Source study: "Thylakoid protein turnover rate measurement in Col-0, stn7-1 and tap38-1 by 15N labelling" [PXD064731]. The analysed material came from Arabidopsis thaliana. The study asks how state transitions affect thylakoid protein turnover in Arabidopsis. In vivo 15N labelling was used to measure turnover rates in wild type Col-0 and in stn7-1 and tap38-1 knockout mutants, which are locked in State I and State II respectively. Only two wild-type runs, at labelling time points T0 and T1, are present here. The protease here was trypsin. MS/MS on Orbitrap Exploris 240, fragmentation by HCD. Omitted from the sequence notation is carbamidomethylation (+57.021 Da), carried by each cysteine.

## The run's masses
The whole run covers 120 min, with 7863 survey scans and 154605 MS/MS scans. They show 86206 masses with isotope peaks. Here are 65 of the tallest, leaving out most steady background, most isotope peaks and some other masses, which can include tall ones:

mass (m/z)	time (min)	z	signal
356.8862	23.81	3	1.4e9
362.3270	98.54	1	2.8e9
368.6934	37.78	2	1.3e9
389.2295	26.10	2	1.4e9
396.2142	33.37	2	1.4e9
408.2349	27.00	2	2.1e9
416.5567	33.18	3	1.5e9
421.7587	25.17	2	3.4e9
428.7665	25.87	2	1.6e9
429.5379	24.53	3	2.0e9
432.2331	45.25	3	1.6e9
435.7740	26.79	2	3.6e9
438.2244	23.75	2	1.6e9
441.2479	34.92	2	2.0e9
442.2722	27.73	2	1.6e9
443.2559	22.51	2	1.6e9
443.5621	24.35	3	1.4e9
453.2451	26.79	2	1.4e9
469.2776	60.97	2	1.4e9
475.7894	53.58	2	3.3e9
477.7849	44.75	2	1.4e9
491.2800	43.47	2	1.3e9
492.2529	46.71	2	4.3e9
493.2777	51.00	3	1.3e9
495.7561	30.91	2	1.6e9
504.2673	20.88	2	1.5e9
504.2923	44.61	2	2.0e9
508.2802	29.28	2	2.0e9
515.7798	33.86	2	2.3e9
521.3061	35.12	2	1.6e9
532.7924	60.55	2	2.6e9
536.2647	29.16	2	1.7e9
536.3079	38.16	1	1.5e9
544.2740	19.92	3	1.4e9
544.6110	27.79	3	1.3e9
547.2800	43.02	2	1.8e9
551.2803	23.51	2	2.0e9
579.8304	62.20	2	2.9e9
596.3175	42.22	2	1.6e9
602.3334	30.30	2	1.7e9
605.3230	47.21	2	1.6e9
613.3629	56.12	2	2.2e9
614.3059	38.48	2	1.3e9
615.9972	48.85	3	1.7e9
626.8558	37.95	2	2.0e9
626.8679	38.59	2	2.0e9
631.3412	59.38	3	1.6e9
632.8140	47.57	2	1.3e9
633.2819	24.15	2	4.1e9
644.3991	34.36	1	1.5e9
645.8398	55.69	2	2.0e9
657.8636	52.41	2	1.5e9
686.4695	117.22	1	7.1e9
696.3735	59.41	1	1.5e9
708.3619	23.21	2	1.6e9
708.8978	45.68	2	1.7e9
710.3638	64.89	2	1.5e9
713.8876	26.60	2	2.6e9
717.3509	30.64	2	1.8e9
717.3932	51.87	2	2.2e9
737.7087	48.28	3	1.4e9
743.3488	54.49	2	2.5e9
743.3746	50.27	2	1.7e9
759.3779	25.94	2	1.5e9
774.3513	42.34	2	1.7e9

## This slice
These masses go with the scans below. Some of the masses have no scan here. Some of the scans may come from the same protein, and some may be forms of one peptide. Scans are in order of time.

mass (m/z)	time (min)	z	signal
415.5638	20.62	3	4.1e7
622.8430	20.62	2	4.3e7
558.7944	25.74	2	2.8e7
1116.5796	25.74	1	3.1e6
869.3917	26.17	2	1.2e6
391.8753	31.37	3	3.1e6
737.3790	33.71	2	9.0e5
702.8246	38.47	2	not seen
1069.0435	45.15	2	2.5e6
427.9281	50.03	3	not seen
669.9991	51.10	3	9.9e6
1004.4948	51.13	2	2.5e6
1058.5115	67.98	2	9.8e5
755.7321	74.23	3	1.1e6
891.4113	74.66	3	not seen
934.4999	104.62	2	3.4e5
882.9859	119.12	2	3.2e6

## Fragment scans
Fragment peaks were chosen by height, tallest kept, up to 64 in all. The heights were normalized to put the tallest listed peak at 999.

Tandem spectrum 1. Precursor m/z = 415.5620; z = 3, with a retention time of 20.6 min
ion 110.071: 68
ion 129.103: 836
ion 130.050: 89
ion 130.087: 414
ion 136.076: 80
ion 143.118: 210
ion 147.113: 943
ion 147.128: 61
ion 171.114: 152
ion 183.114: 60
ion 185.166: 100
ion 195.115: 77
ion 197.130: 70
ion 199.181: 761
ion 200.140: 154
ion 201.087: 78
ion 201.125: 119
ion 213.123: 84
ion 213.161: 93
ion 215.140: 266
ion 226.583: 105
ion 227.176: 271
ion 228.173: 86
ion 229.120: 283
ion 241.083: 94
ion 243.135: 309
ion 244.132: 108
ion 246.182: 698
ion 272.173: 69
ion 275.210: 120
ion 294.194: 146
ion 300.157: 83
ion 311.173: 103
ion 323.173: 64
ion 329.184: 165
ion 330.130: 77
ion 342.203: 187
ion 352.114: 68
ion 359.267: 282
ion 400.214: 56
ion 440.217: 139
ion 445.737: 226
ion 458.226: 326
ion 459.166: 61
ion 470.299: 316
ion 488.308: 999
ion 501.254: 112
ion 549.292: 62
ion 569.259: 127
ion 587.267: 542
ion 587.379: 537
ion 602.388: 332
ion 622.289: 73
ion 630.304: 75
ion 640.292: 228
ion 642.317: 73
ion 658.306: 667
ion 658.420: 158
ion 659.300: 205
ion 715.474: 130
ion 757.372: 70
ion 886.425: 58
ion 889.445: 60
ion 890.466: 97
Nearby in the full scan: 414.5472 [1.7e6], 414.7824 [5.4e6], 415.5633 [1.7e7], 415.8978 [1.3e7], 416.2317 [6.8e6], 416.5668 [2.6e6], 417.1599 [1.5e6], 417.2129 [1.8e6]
Likeliest peptide: KAEEEAVEIVK
ID confidence: 0.99
Protein: YCF37 (AXX17_At2g19300, A0A178VUP0)
Assignments:
147.113: y1+
246.182: y2+
359.267: y3+
488.308: y4+
587.379: y5+
294.194: y5++
658.420: y6+
200.140: b2+
329.184: b3+
458.226: b4+
587.267: b5+
658.306: b6+
757.372: b7+
886.425: b8+
129.103: y1-H2O+
130.087: y1-NH3+
228.173: y2-H2O+
470.299: y4-H2O+
183.114: b2-NH3+
311.173: b3-H2O+
440.217: b4-H2O+
569.259: b5-H2O+
640.292: b6-H2O+
143.118: internal AV-CO
171.114: internal AV
185.166: internal IV-CO
201.087: internal AE
201.125: internal VE-CO
213.161: internal IV
215.140: internal EI-CO
229.120: internal VE
243.135: internal EI
300.157: internal EAV
330.130: internal AEE
342.203: internal VEI

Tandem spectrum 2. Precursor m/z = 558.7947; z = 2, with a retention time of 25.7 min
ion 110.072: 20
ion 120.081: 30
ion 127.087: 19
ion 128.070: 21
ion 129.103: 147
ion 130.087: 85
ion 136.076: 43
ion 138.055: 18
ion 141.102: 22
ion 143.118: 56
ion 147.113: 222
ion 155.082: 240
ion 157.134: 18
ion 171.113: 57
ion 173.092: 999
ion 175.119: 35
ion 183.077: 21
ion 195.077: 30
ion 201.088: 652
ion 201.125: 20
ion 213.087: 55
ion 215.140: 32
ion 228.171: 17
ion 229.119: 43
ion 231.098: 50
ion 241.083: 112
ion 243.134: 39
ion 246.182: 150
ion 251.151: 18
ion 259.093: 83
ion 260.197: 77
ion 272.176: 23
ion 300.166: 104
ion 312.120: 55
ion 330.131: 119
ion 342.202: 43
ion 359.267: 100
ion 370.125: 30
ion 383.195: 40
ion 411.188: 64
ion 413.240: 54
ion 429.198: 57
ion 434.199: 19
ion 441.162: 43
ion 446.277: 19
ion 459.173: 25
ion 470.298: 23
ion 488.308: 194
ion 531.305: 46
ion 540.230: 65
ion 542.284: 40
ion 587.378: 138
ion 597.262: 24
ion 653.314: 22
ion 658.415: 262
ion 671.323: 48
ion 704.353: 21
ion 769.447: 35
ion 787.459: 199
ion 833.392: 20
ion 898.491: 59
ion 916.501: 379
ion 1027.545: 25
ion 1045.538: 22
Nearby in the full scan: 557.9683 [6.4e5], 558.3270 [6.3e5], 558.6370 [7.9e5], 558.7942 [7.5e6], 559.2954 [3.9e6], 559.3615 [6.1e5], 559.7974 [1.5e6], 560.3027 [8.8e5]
Compared with scan 1, this peptide measures about 128.09 Da lighter. Recurring here: scan 1's y1+, y2+, y3+, y4+, y5+ and y6+. Moved by the same mass: scan 1's b4+ to 330.131 (b3+ here), b5+ to 459.173 (b4+ here).
Likeliest peptide: AEEEAVEIVK
ID confidence: 0.99
Protein: YCF37 (AXX17_At2g19300, A0A178VUP0)
Assignments:
147.113: y1+
246.182: y2+
359.267: y3+
488.308: y4+
587.378: y5+
658.415: y6+
787.459: y7+
916.501: y8+
1045.538: y9+
201.088: b2+
330.131: b3+
459.173: b4+
129.103: y1-H2O+
130.087: y1-NH3+
228.171: y2-H2O+
470.298: y4-H2O+
769.447: y7-H2O+
898.491: y8-H2O+
183.077: b2-H2O+
312.120: b3-H2O+
441.162: b4-H2O+
173.092: a2+
143.118: internal AV-CO
171.113: internal AV
201.125: internal VE-CO
215.140: internal EI-CO
229.119: internal VE
231.098: internal EE-CO
241.083: internal EE-H2O
243.134: internal EI
259.093: internal EE
342.202: internal VEI
413.240: internal AVEI
429.198: internal EEAV

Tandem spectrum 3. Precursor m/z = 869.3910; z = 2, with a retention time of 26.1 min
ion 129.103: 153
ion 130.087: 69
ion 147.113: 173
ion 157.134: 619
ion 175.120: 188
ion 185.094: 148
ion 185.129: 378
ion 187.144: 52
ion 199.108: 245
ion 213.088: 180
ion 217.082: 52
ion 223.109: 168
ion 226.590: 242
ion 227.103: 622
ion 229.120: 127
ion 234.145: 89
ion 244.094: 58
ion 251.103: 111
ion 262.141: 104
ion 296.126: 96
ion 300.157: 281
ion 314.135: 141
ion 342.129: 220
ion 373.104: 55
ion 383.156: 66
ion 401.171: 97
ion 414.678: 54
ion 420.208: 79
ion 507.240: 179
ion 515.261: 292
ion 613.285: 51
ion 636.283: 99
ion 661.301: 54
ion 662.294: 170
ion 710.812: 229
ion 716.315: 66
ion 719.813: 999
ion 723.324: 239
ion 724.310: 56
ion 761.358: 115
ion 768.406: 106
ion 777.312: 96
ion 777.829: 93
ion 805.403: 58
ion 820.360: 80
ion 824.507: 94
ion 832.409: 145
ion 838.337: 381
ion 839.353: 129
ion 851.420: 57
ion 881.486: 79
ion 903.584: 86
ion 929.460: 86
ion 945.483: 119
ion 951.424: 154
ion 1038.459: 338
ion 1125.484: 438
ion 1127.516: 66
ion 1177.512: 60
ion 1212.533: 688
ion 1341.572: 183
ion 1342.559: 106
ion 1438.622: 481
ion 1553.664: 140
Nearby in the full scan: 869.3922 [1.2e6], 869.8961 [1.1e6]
Likeliest peptide: ALDPESSSLDSESSADK
ID confidence: 0.99
Protein: Protein ORANGE, chloroplastic (OR, Q9FKF4)
Assignments:
147.113: y1+
262.141: y2+
420.208: y4+
507.240: y5+
636.283: y6+
723.324: y7+
838.337: y8+
951.424: y9+
1038.459: y10+
1125.484: y11+
1212.533: y12+
1341.572: y13+
1438.622: y14+
719.813: y14++
1553.664: y15+
777.312: y15++
185.129: b2+
300.157: b3+
613.285: b6+
129.103: y1-H2O+
130.087: y1-NH3+
662.294: y13-H2O++
710.812: y14-H2O++
157.134: a2+
185.094: internal DP-CO
199.108: internal PE-CO
213.088: internal DP
217.082: internal ES
227.103: internal PE
229.120: internal LD
296.126: internal PES-H2O
314.135: internal PES
342.129: internal DPE

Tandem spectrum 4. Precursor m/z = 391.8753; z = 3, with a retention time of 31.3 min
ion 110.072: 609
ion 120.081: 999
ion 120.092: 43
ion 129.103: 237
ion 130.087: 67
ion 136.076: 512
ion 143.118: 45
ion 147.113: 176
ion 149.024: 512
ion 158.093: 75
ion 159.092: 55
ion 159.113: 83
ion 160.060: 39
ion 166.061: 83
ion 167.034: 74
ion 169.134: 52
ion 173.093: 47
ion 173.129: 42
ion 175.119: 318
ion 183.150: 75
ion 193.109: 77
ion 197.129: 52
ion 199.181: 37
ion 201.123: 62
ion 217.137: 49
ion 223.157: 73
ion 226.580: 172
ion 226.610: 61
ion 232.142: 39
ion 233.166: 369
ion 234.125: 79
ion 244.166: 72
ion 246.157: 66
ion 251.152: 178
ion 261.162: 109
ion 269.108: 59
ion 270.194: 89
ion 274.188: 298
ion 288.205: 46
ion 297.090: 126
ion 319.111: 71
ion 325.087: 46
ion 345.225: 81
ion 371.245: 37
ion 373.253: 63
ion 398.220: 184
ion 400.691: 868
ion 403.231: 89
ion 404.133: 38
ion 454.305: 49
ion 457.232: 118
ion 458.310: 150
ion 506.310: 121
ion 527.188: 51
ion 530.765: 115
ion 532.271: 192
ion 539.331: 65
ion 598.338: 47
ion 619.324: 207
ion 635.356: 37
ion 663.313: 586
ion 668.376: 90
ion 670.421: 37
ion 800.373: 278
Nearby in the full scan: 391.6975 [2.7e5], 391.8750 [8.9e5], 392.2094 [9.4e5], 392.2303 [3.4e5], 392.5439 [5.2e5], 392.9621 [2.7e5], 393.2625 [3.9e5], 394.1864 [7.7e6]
Likeliest peptide: IFLHMEEVR
ID confidence: 0.99
Protein: Protein ORANGE, chloroplastic (OR, Q9FKF4)
Assignments:
175.119: y1+
274.188: y2+
403.231: y3+
532.271: y4+
663.313: y5+
800.373: y6+
400.691: y6++
457.232: y7++
530.765: y8++
261.162: b2+
158.093: y1-NH3+
233.166: a2+
223.157: internal LH-CO
251.152: internal LH
269.108: internal HM
398.220: internal FLH
110.072: immonium H
120.081: immonium F
Looks chimeric with: RIPTAELFAR [z=3] - y2+ 246.157, b2+ 270.194, y4+ 506.310, b5+ 539.331, y5+ 635.356, b6+ 668.376

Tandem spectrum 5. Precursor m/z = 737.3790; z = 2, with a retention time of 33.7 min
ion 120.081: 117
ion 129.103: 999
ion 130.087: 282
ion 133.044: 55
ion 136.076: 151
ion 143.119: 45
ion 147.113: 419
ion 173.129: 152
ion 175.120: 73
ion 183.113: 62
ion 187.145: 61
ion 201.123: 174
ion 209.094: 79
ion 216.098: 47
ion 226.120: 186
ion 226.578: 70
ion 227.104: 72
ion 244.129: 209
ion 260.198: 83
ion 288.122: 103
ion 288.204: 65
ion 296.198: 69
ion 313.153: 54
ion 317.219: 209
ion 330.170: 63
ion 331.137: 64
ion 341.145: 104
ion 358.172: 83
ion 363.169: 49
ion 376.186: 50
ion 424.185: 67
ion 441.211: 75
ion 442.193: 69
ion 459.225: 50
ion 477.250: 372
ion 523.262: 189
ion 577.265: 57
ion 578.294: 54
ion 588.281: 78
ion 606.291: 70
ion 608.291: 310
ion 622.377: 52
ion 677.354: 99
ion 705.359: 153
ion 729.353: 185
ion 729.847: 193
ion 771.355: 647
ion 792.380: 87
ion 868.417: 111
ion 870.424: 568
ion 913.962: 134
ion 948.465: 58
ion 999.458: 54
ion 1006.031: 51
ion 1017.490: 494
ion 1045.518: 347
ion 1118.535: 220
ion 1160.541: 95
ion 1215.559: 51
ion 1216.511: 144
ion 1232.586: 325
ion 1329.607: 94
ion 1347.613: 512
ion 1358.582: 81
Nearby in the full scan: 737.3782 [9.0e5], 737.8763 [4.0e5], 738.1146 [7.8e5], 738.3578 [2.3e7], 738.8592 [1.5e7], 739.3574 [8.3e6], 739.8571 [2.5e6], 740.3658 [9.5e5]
Likeliest peptide: VTIDPGVDNSDTLK
ID confidence: 0.99
Protein: Chaperone protein dnaJ GFA2, mitochondrial (GFA2, Q8GWW8)
Assignments:
147.113: y1+
260.198: y2+
677.354: y6+
792.380: y7+
948.465: y9+
1045.518: y10+
523.262: y10++
1160.541: y11+
201.123: b2+
129.103: y1-H2O+
130.087: y1-NH3+
183.113: b2-H2O+
296.198: b3-H2O+
173.129: a2+

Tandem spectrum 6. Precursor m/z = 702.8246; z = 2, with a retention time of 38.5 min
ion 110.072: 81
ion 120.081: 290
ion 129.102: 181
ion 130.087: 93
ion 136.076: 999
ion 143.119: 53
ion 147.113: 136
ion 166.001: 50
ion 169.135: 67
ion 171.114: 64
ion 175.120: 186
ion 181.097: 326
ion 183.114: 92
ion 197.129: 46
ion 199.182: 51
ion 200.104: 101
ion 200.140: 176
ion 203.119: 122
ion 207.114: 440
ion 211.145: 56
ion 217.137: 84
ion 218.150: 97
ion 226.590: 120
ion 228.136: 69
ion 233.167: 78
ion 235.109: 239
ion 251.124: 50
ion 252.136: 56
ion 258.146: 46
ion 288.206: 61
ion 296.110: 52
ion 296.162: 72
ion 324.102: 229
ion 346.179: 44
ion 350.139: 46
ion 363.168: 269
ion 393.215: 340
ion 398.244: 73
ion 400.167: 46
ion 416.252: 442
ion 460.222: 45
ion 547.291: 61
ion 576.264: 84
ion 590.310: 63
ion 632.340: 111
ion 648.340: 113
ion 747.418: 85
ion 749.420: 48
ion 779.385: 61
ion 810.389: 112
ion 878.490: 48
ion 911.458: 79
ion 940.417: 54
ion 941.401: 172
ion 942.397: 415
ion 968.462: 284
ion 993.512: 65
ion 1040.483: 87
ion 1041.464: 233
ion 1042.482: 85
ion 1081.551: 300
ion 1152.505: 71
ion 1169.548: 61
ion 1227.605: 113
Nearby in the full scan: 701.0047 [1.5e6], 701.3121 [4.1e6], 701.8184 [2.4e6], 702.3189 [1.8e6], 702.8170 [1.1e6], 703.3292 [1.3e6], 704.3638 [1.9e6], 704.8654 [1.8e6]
Likeliest peptide: YCLGTGYLACAR
ID confidence: 0.99
Protein: Protein ORANGE, chloroplastic (OR, Q9FKF4)
Assignments:
175.120: y1+
590.310: y5+
810.389: y7+
968.462: y9+
1081.551: y10+
324.102: b2+
296.110: a2+
136.076: immonium Y

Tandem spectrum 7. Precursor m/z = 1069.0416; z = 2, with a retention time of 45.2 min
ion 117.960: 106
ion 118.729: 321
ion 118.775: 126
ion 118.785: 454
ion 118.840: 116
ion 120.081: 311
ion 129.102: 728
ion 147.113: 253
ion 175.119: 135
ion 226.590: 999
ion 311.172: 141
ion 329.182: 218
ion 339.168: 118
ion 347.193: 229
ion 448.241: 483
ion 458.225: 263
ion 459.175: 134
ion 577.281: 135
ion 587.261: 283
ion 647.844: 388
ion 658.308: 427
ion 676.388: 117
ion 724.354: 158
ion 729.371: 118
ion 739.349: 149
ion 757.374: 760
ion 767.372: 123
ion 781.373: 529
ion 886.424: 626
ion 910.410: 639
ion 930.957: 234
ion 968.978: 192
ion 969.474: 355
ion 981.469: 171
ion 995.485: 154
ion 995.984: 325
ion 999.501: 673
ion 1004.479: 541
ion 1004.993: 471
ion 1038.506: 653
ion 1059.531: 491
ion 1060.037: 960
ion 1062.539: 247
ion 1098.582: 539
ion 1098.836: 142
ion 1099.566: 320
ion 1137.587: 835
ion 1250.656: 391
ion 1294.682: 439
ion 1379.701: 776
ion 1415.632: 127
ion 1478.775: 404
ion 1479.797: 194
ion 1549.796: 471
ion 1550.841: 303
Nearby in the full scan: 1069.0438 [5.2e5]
Likeliest peptide: KAEEEAVEIVKEGFETAEK at M+1
ID confidence: 0.99
Protein: YCF37 (AXX17_At2g19300, A0A178VUP0)
Assignments:
147.113: y1+
347.193: y3+
448.241: y4+
577.281: y5+
724.354: y6+
781.373: y7+
910.410: y8+
1038.506: y9+
1137.587: y10+
1250.656: y11+
1379.701: y12+
1478.775: y13+
1549.796: y14+
968.978: y17++
1004.479: y18++
329.182: b3+
458.225: b4+
587.261: b5+
658.308: b6+
757.374: b7+
886.424: b8+
999.501: b9+
1098.582: b10+
930.957: b17++
995.485: b18++
129.102: y1-H2O+
995.984: y18-NH3++
311.172: b3-H2O+
739.349: b7-H2O+
981.469: b9-H2O+
1059.531: parent-H2O++
1060.037: parent-NH3++
459.175: internal AEEE
120.081: immonium F
969.474: y17++ isotope

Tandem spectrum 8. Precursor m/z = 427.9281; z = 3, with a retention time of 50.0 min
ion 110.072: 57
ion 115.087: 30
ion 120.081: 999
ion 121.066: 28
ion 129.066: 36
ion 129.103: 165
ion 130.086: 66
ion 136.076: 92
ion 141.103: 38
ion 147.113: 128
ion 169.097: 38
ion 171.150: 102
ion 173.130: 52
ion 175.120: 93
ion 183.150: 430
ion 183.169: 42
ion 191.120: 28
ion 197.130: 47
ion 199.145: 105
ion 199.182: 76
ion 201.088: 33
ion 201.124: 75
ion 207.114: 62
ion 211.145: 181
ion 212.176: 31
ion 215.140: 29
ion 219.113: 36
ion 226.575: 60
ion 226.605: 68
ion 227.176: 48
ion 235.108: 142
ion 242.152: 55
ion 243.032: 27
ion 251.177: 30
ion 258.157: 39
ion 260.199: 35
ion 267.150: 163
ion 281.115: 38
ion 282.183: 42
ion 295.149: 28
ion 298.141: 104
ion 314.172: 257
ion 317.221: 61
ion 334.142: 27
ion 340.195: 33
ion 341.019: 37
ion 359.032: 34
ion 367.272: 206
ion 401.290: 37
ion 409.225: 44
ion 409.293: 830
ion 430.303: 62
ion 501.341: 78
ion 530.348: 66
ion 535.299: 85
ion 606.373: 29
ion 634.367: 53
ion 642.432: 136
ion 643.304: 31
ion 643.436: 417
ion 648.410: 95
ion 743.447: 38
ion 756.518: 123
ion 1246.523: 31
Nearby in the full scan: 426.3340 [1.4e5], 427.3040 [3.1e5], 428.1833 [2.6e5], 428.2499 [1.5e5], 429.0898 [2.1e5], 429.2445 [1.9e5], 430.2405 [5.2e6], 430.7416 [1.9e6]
Likeliest peptide: VHGLAGVFALGLK
ID confidence: 0.99
Protein: Glycine dehydrogenase (decarboxylating) 2, mitochondrial (GLDP2, O80988)
Assignments:
147.113: y1+
260.199: y2+
317.221: y3+
430.303: y4+
501.341: y5+
251.177: y5++
648.410: y6+
535.299: b6+
634.367: b7+
129.103: y1-H2O+
130.086: y1-NH3+
606.373: a7+
242.152: internal GLA
110.072: immonium H
120.081: immonium F

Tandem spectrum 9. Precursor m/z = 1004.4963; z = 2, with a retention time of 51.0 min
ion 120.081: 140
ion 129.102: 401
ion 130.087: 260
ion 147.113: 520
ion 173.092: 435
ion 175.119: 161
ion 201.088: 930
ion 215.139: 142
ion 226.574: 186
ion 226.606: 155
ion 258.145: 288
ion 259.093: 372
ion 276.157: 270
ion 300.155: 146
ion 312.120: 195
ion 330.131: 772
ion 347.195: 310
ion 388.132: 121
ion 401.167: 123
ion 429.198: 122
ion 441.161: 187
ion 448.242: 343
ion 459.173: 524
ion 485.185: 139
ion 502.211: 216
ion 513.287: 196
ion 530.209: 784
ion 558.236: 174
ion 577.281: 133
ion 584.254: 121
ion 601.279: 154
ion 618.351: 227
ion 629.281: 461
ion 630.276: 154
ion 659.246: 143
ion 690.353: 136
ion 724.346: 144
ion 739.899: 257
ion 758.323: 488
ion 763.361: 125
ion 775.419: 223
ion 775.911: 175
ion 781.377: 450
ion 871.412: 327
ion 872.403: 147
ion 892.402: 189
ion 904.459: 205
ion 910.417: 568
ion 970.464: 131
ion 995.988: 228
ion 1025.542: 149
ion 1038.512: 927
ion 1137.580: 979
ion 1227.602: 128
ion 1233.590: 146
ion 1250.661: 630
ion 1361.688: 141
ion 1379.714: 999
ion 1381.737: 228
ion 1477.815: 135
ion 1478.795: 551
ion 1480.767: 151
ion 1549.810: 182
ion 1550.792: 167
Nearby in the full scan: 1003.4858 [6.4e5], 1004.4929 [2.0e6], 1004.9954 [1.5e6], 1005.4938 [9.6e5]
Against scan 2, this peptide measures about 891.40 Da heavier. Recurring here: scan 2's b2+, b3+, b4+ and y1+. Shifted by that mass: scan 2's y2+ to 1137.580 (y10+ here), y3+ to 1250.661 (y11+ here), y4+ to 1379.714 (y12+ here), y5+ to 1478.795 (y13+ here), y6+ to 1549.810 (y14+ here).
Likeliest peptide: AEEEAVEIVKEGFETAEK
ID confidence: 0.99
Protein: YCF37 (AXX17_At2g19300, A0A178VUP0)
Assignments:
147.113: y1+
276.157: y2+
347.195: y3+
448.242: y4+
577.281: y5+
724.346: y6+
781.377: y7+
910.417: y8+
1038.512: y9+
1137.580: y10+
1250.661: y11+
1379.714: y12+
690.353: y12++
1478.795: y13+
739.899: y13++
1549.810: y14+
775.419: y14++
904.459: y16++
201.088: b2+
330.131: b3+
459.173: b4+
530.209: b5+
629.281: b6+
758.323: b7+
871.412: b8+
970.464: b9+
1227.602: b11+
129.102: y1-H2O+
130.087: y1-NH3+
258.145: y2-H2O+
763.361: y7-H2O+
892.402: y8-H2O+
1361.688: y12-H2O+
312.120: b3-H2O+
441.161: b4-H2O+
173.092: a2+
995.988: parent-NH3++
259.093: internal EE
300.155: internal EAV
429.198: internal EEAV
120.081: immonium F

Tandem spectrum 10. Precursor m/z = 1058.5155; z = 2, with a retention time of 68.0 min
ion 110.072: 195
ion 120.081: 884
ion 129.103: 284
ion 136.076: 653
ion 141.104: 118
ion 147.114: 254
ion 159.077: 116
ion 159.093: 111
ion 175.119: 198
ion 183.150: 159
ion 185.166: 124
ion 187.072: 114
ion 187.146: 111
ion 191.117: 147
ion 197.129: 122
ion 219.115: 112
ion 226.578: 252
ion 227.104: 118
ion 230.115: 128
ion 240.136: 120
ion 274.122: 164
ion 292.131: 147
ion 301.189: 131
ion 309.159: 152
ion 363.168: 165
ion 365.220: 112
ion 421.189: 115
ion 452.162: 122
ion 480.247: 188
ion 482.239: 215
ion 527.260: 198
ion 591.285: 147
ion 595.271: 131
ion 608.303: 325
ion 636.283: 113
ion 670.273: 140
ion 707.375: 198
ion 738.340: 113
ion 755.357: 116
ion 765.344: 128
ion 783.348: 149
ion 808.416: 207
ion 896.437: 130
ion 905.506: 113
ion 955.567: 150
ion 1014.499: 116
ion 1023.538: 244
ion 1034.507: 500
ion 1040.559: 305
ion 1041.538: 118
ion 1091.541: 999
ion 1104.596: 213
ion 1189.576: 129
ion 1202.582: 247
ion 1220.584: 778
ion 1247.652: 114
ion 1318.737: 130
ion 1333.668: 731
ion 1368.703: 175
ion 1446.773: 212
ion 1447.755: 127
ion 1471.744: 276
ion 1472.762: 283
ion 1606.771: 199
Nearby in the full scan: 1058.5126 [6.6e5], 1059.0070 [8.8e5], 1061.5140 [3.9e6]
Likeliest peptide: FASGFCIIEGPETVQDFAK
ID confidence: 0.99
Protein: Protein ORANGE, chloroplastic (OR, Q9FKF4)
Assignments:
147.114: y1+
365.220: y3+
480.247: y4+
608.303: y5+
707.375: y6+
808.416: y7+
1091.541: y10+
1220.584: y11+
1333.668: y12+
1606.771: y14+
219.115: b2+
363.168: b4+
670.273: b6+
783.348: b7+
896.437: b8+
129.103: y1-H2O+
591.285: y5-NH3+
1202.582: y11-H2O+
765.344: b7-H2O+
191.117: a2+
755.357: a7+
159.077: internal AS
187.072: internal EG
227.104: internal PE
274.122: internal CI
292.131: internal SGF
421.189: internal FCI
452.162: internal SGFC
120.081: immonium F

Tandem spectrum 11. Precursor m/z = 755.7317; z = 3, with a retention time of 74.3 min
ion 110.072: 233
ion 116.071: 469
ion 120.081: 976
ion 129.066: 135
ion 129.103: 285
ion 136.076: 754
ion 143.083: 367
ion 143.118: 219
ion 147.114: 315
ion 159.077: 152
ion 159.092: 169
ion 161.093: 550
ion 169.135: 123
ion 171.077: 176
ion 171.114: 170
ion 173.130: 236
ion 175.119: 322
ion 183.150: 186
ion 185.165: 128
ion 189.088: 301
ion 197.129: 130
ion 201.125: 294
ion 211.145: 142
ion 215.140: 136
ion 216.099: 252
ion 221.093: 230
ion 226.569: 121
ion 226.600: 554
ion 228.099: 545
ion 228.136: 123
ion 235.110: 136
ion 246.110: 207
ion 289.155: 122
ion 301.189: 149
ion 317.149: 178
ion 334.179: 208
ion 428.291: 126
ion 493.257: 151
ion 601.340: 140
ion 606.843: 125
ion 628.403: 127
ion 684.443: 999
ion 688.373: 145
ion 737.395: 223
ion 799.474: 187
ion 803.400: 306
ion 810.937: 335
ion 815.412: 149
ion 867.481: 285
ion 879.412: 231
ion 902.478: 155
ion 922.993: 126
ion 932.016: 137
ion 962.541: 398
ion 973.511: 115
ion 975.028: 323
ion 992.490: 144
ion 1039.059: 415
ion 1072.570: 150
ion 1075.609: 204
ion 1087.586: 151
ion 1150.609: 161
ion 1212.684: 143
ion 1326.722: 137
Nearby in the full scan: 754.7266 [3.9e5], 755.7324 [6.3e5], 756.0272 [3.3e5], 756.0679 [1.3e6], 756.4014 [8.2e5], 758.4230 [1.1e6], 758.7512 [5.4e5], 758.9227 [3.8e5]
Likeliest peptide: STGASQIFFNHLYDPLSLVR
ID confidence: 0.99
Protein: Cryptochrome-1 (CRY1, Q43125)
Assignments:
175.119: y1+
684.443: y6+
799.474: y7+
962.541: y8+
1075.609: y9+
1212.684: y10+
606.843: y10++
1326.722: y11+
737.395: y12++
810.937: y13++
867.481: y14++
975.028: y16++
1039.059: y18++
189.088: b2+
246.110: b3+
317.149: b4+
922.993: y15-NH3++
171.077: b2-H2O+
228.099: b3-H2O+
161.093: a2+
289.155: a4+
129.066: internal GA
159.077: internal TG
173.130: internal LS-CO
183.150: internal PL-CO
201.125: internal LS
211.145: internal PL
216.099: internal SQ
110.072: immonium H
120.081: immonium F
136.076: immonium Y

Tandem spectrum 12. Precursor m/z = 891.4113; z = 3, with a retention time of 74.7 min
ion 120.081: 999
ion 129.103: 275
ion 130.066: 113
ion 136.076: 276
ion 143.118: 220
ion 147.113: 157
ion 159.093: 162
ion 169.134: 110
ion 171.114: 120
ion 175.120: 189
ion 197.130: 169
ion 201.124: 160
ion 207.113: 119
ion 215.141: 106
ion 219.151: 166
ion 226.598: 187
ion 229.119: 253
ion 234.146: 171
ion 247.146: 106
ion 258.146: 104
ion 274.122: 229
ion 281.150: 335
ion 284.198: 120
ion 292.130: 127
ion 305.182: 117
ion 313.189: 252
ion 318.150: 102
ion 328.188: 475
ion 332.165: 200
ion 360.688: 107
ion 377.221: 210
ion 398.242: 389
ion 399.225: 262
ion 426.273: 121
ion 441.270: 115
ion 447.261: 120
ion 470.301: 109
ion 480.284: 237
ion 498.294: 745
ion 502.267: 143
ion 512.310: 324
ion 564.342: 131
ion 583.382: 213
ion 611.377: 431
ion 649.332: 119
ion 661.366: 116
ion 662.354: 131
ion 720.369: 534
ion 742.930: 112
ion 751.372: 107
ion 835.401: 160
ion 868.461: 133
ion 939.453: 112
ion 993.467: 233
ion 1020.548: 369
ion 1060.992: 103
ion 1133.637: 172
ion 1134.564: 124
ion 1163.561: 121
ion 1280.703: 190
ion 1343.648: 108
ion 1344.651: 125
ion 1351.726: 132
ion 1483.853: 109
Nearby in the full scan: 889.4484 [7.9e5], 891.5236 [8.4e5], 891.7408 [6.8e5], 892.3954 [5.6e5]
Likeliest peptide: FSGIFDEGLTESQMIEHMSDLASK
ID confidence: 0.90
Protein: Glycine dehydrogenase (decarboxylating) 2, mitochondrial (GLDP2, O80988)
Assignments:
147.113: y1+
234.146: y2+
305.182: y3+
751.372: y7+
1060.992: y19++
292.130: b3+
129.103: y1-H2O+
201.124: y4-NH3++
258.146: y5-H2O++
274.122: b3-H2O+
207.113: a2+
120.081: immonium F
Looks chimeric with: LAM(ox)VAFLGFAVQAAATGK [z=2] - b3+ 332.165, y5+ 447.261, y11+ 1020.548, y12+ 1133.637, y13+ 1280.703

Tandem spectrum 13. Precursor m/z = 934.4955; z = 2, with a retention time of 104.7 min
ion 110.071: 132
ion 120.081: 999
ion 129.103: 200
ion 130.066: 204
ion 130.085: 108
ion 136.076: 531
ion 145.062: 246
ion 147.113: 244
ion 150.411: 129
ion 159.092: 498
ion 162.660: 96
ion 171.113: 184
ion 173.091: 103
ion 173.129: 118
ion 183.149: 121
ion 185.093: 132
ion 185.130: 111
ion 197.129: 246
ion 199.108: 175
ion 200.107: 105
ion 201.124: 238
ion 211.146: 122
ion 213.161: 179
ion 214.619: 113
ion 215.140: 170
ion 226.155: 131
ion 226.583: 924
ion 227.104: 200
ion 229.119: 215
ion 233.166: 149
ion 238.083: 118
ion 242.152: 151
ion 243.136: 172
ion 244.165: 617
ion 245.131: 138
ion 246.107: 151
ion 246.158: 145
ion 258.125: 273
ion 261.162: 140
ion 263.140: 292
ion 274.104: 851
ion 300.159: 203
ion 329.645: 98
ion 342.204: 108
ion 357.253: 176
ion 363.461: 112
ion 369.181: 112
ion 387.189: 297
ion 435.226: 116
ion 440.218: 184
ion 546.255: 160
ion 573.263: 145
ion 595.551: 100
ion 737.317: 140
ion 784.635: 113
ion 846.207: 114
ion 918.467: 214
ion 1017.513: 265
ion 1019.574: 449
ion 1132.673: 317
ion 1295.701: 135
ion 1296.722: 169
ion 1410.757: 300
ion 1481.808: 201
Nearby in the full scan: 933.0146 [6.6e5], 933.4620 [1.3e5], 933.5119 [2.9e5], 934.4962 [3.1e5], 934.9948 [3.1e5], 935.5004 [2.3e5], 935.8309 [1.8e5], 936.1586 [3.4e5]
Likeliest peptide: SGELADYISEFVSLLPK
ID confidence: 0.99
Protein: Protein AUXIN RESPONSE 4 (AXR4, Q9FZ33)
Assignments:
147.113: y1+
244.165: y2+
357.253: y3+
1019.574: y9+
1132.673: y10+
1295.701: y11+
1410.757: y12+
1481.808: y13+
145.062: b2+
274.104: b3+
387.189: b4+
129.103: y1-H2O+
130.085: y1-NH3+
226.155: y2-H2O+
369.181: b4-H2O+
440.218: b5-H2O+
246.107: a3+
173.129: internal IS-CO
183.149: internal LP-CO
185.130: internal LA
201.124: internal IS
211.146: internal LP
215.140: internal EL-CO
243.136: internal EL
300.159: internal GEL
120.081: immonium F
136.076: immonium Y

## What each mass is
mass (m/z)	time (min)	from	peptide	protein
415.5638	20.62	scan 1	KAEEEAVEIVK	YCF37 (A0A178VUP0)
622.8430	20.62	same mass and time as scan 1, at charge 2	KAEEEAVEIVK	YCF37 (A0A178VUP0)
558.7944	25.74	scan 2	AEEEAVEIVK	YCF37 (A0A178VUP0)
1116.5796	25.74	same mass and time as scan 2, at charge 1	AEEEAVEIVK	YCF37 (A0A178VUP0)
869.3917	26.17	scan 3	ALDPESSSLDSESSADK	OR
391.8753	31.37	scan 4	IFLHMEEVR	OR
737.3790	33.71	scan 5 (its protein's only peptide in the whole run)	VTIDPGVDNSDTLK	GFA2 (rests on one peptide)
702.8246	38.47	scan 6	YCLGTGYLACAR	OR
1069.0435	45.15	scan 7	KAEEEAVEIVKEGFETAEK at M+1	YCF37 (A0A178VUP0)
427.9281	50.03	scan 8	VHGLAGVFALGLK	GLDP2
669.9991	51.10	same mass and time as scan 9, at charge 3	AEEEAVEIVKEGFETAEK	YCF37 (A0A178VUP0)
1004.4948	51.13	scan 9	AEEEAVEIVKEGFETAEK	YCF37 (A0A178VUP0)
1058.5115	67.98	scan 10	FASGFCIIEGPETVQDFAK	OR
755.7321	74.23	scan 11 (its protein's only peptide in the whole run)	STGASQIFFNHLYDPLSLVR	CRY1 (rests on one peptide)
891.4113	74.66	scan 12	FSGIFDEGLTESQMIEHMSDLASK	GLDP2
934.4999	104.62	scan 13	SGELADYISEFVSLLPK	AXR4
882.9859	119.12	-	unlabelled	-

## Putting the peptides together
- Scans 1, 2, 7 and 9: 4 peptides of YCF37 (AXX17_At2g19300, A0A178VUP0). These scans cover residues 85-103 of its 167 residues.
- Scans 3, 4, 6 and 10: 4 peptides of Protein ORANGE, chloroplastic (OR, Q9FKF4). These scans cover residues 42-77, 94-102 and 232-243 of its 307 residues.
- Scans 8 and 12: 2 peptides of Glycine dehydrogenase (decarboxylating) 2, mitochondrial (GLDP2, O80988). These scans cover residues 127-150 and 437-449 of its 1044 residues.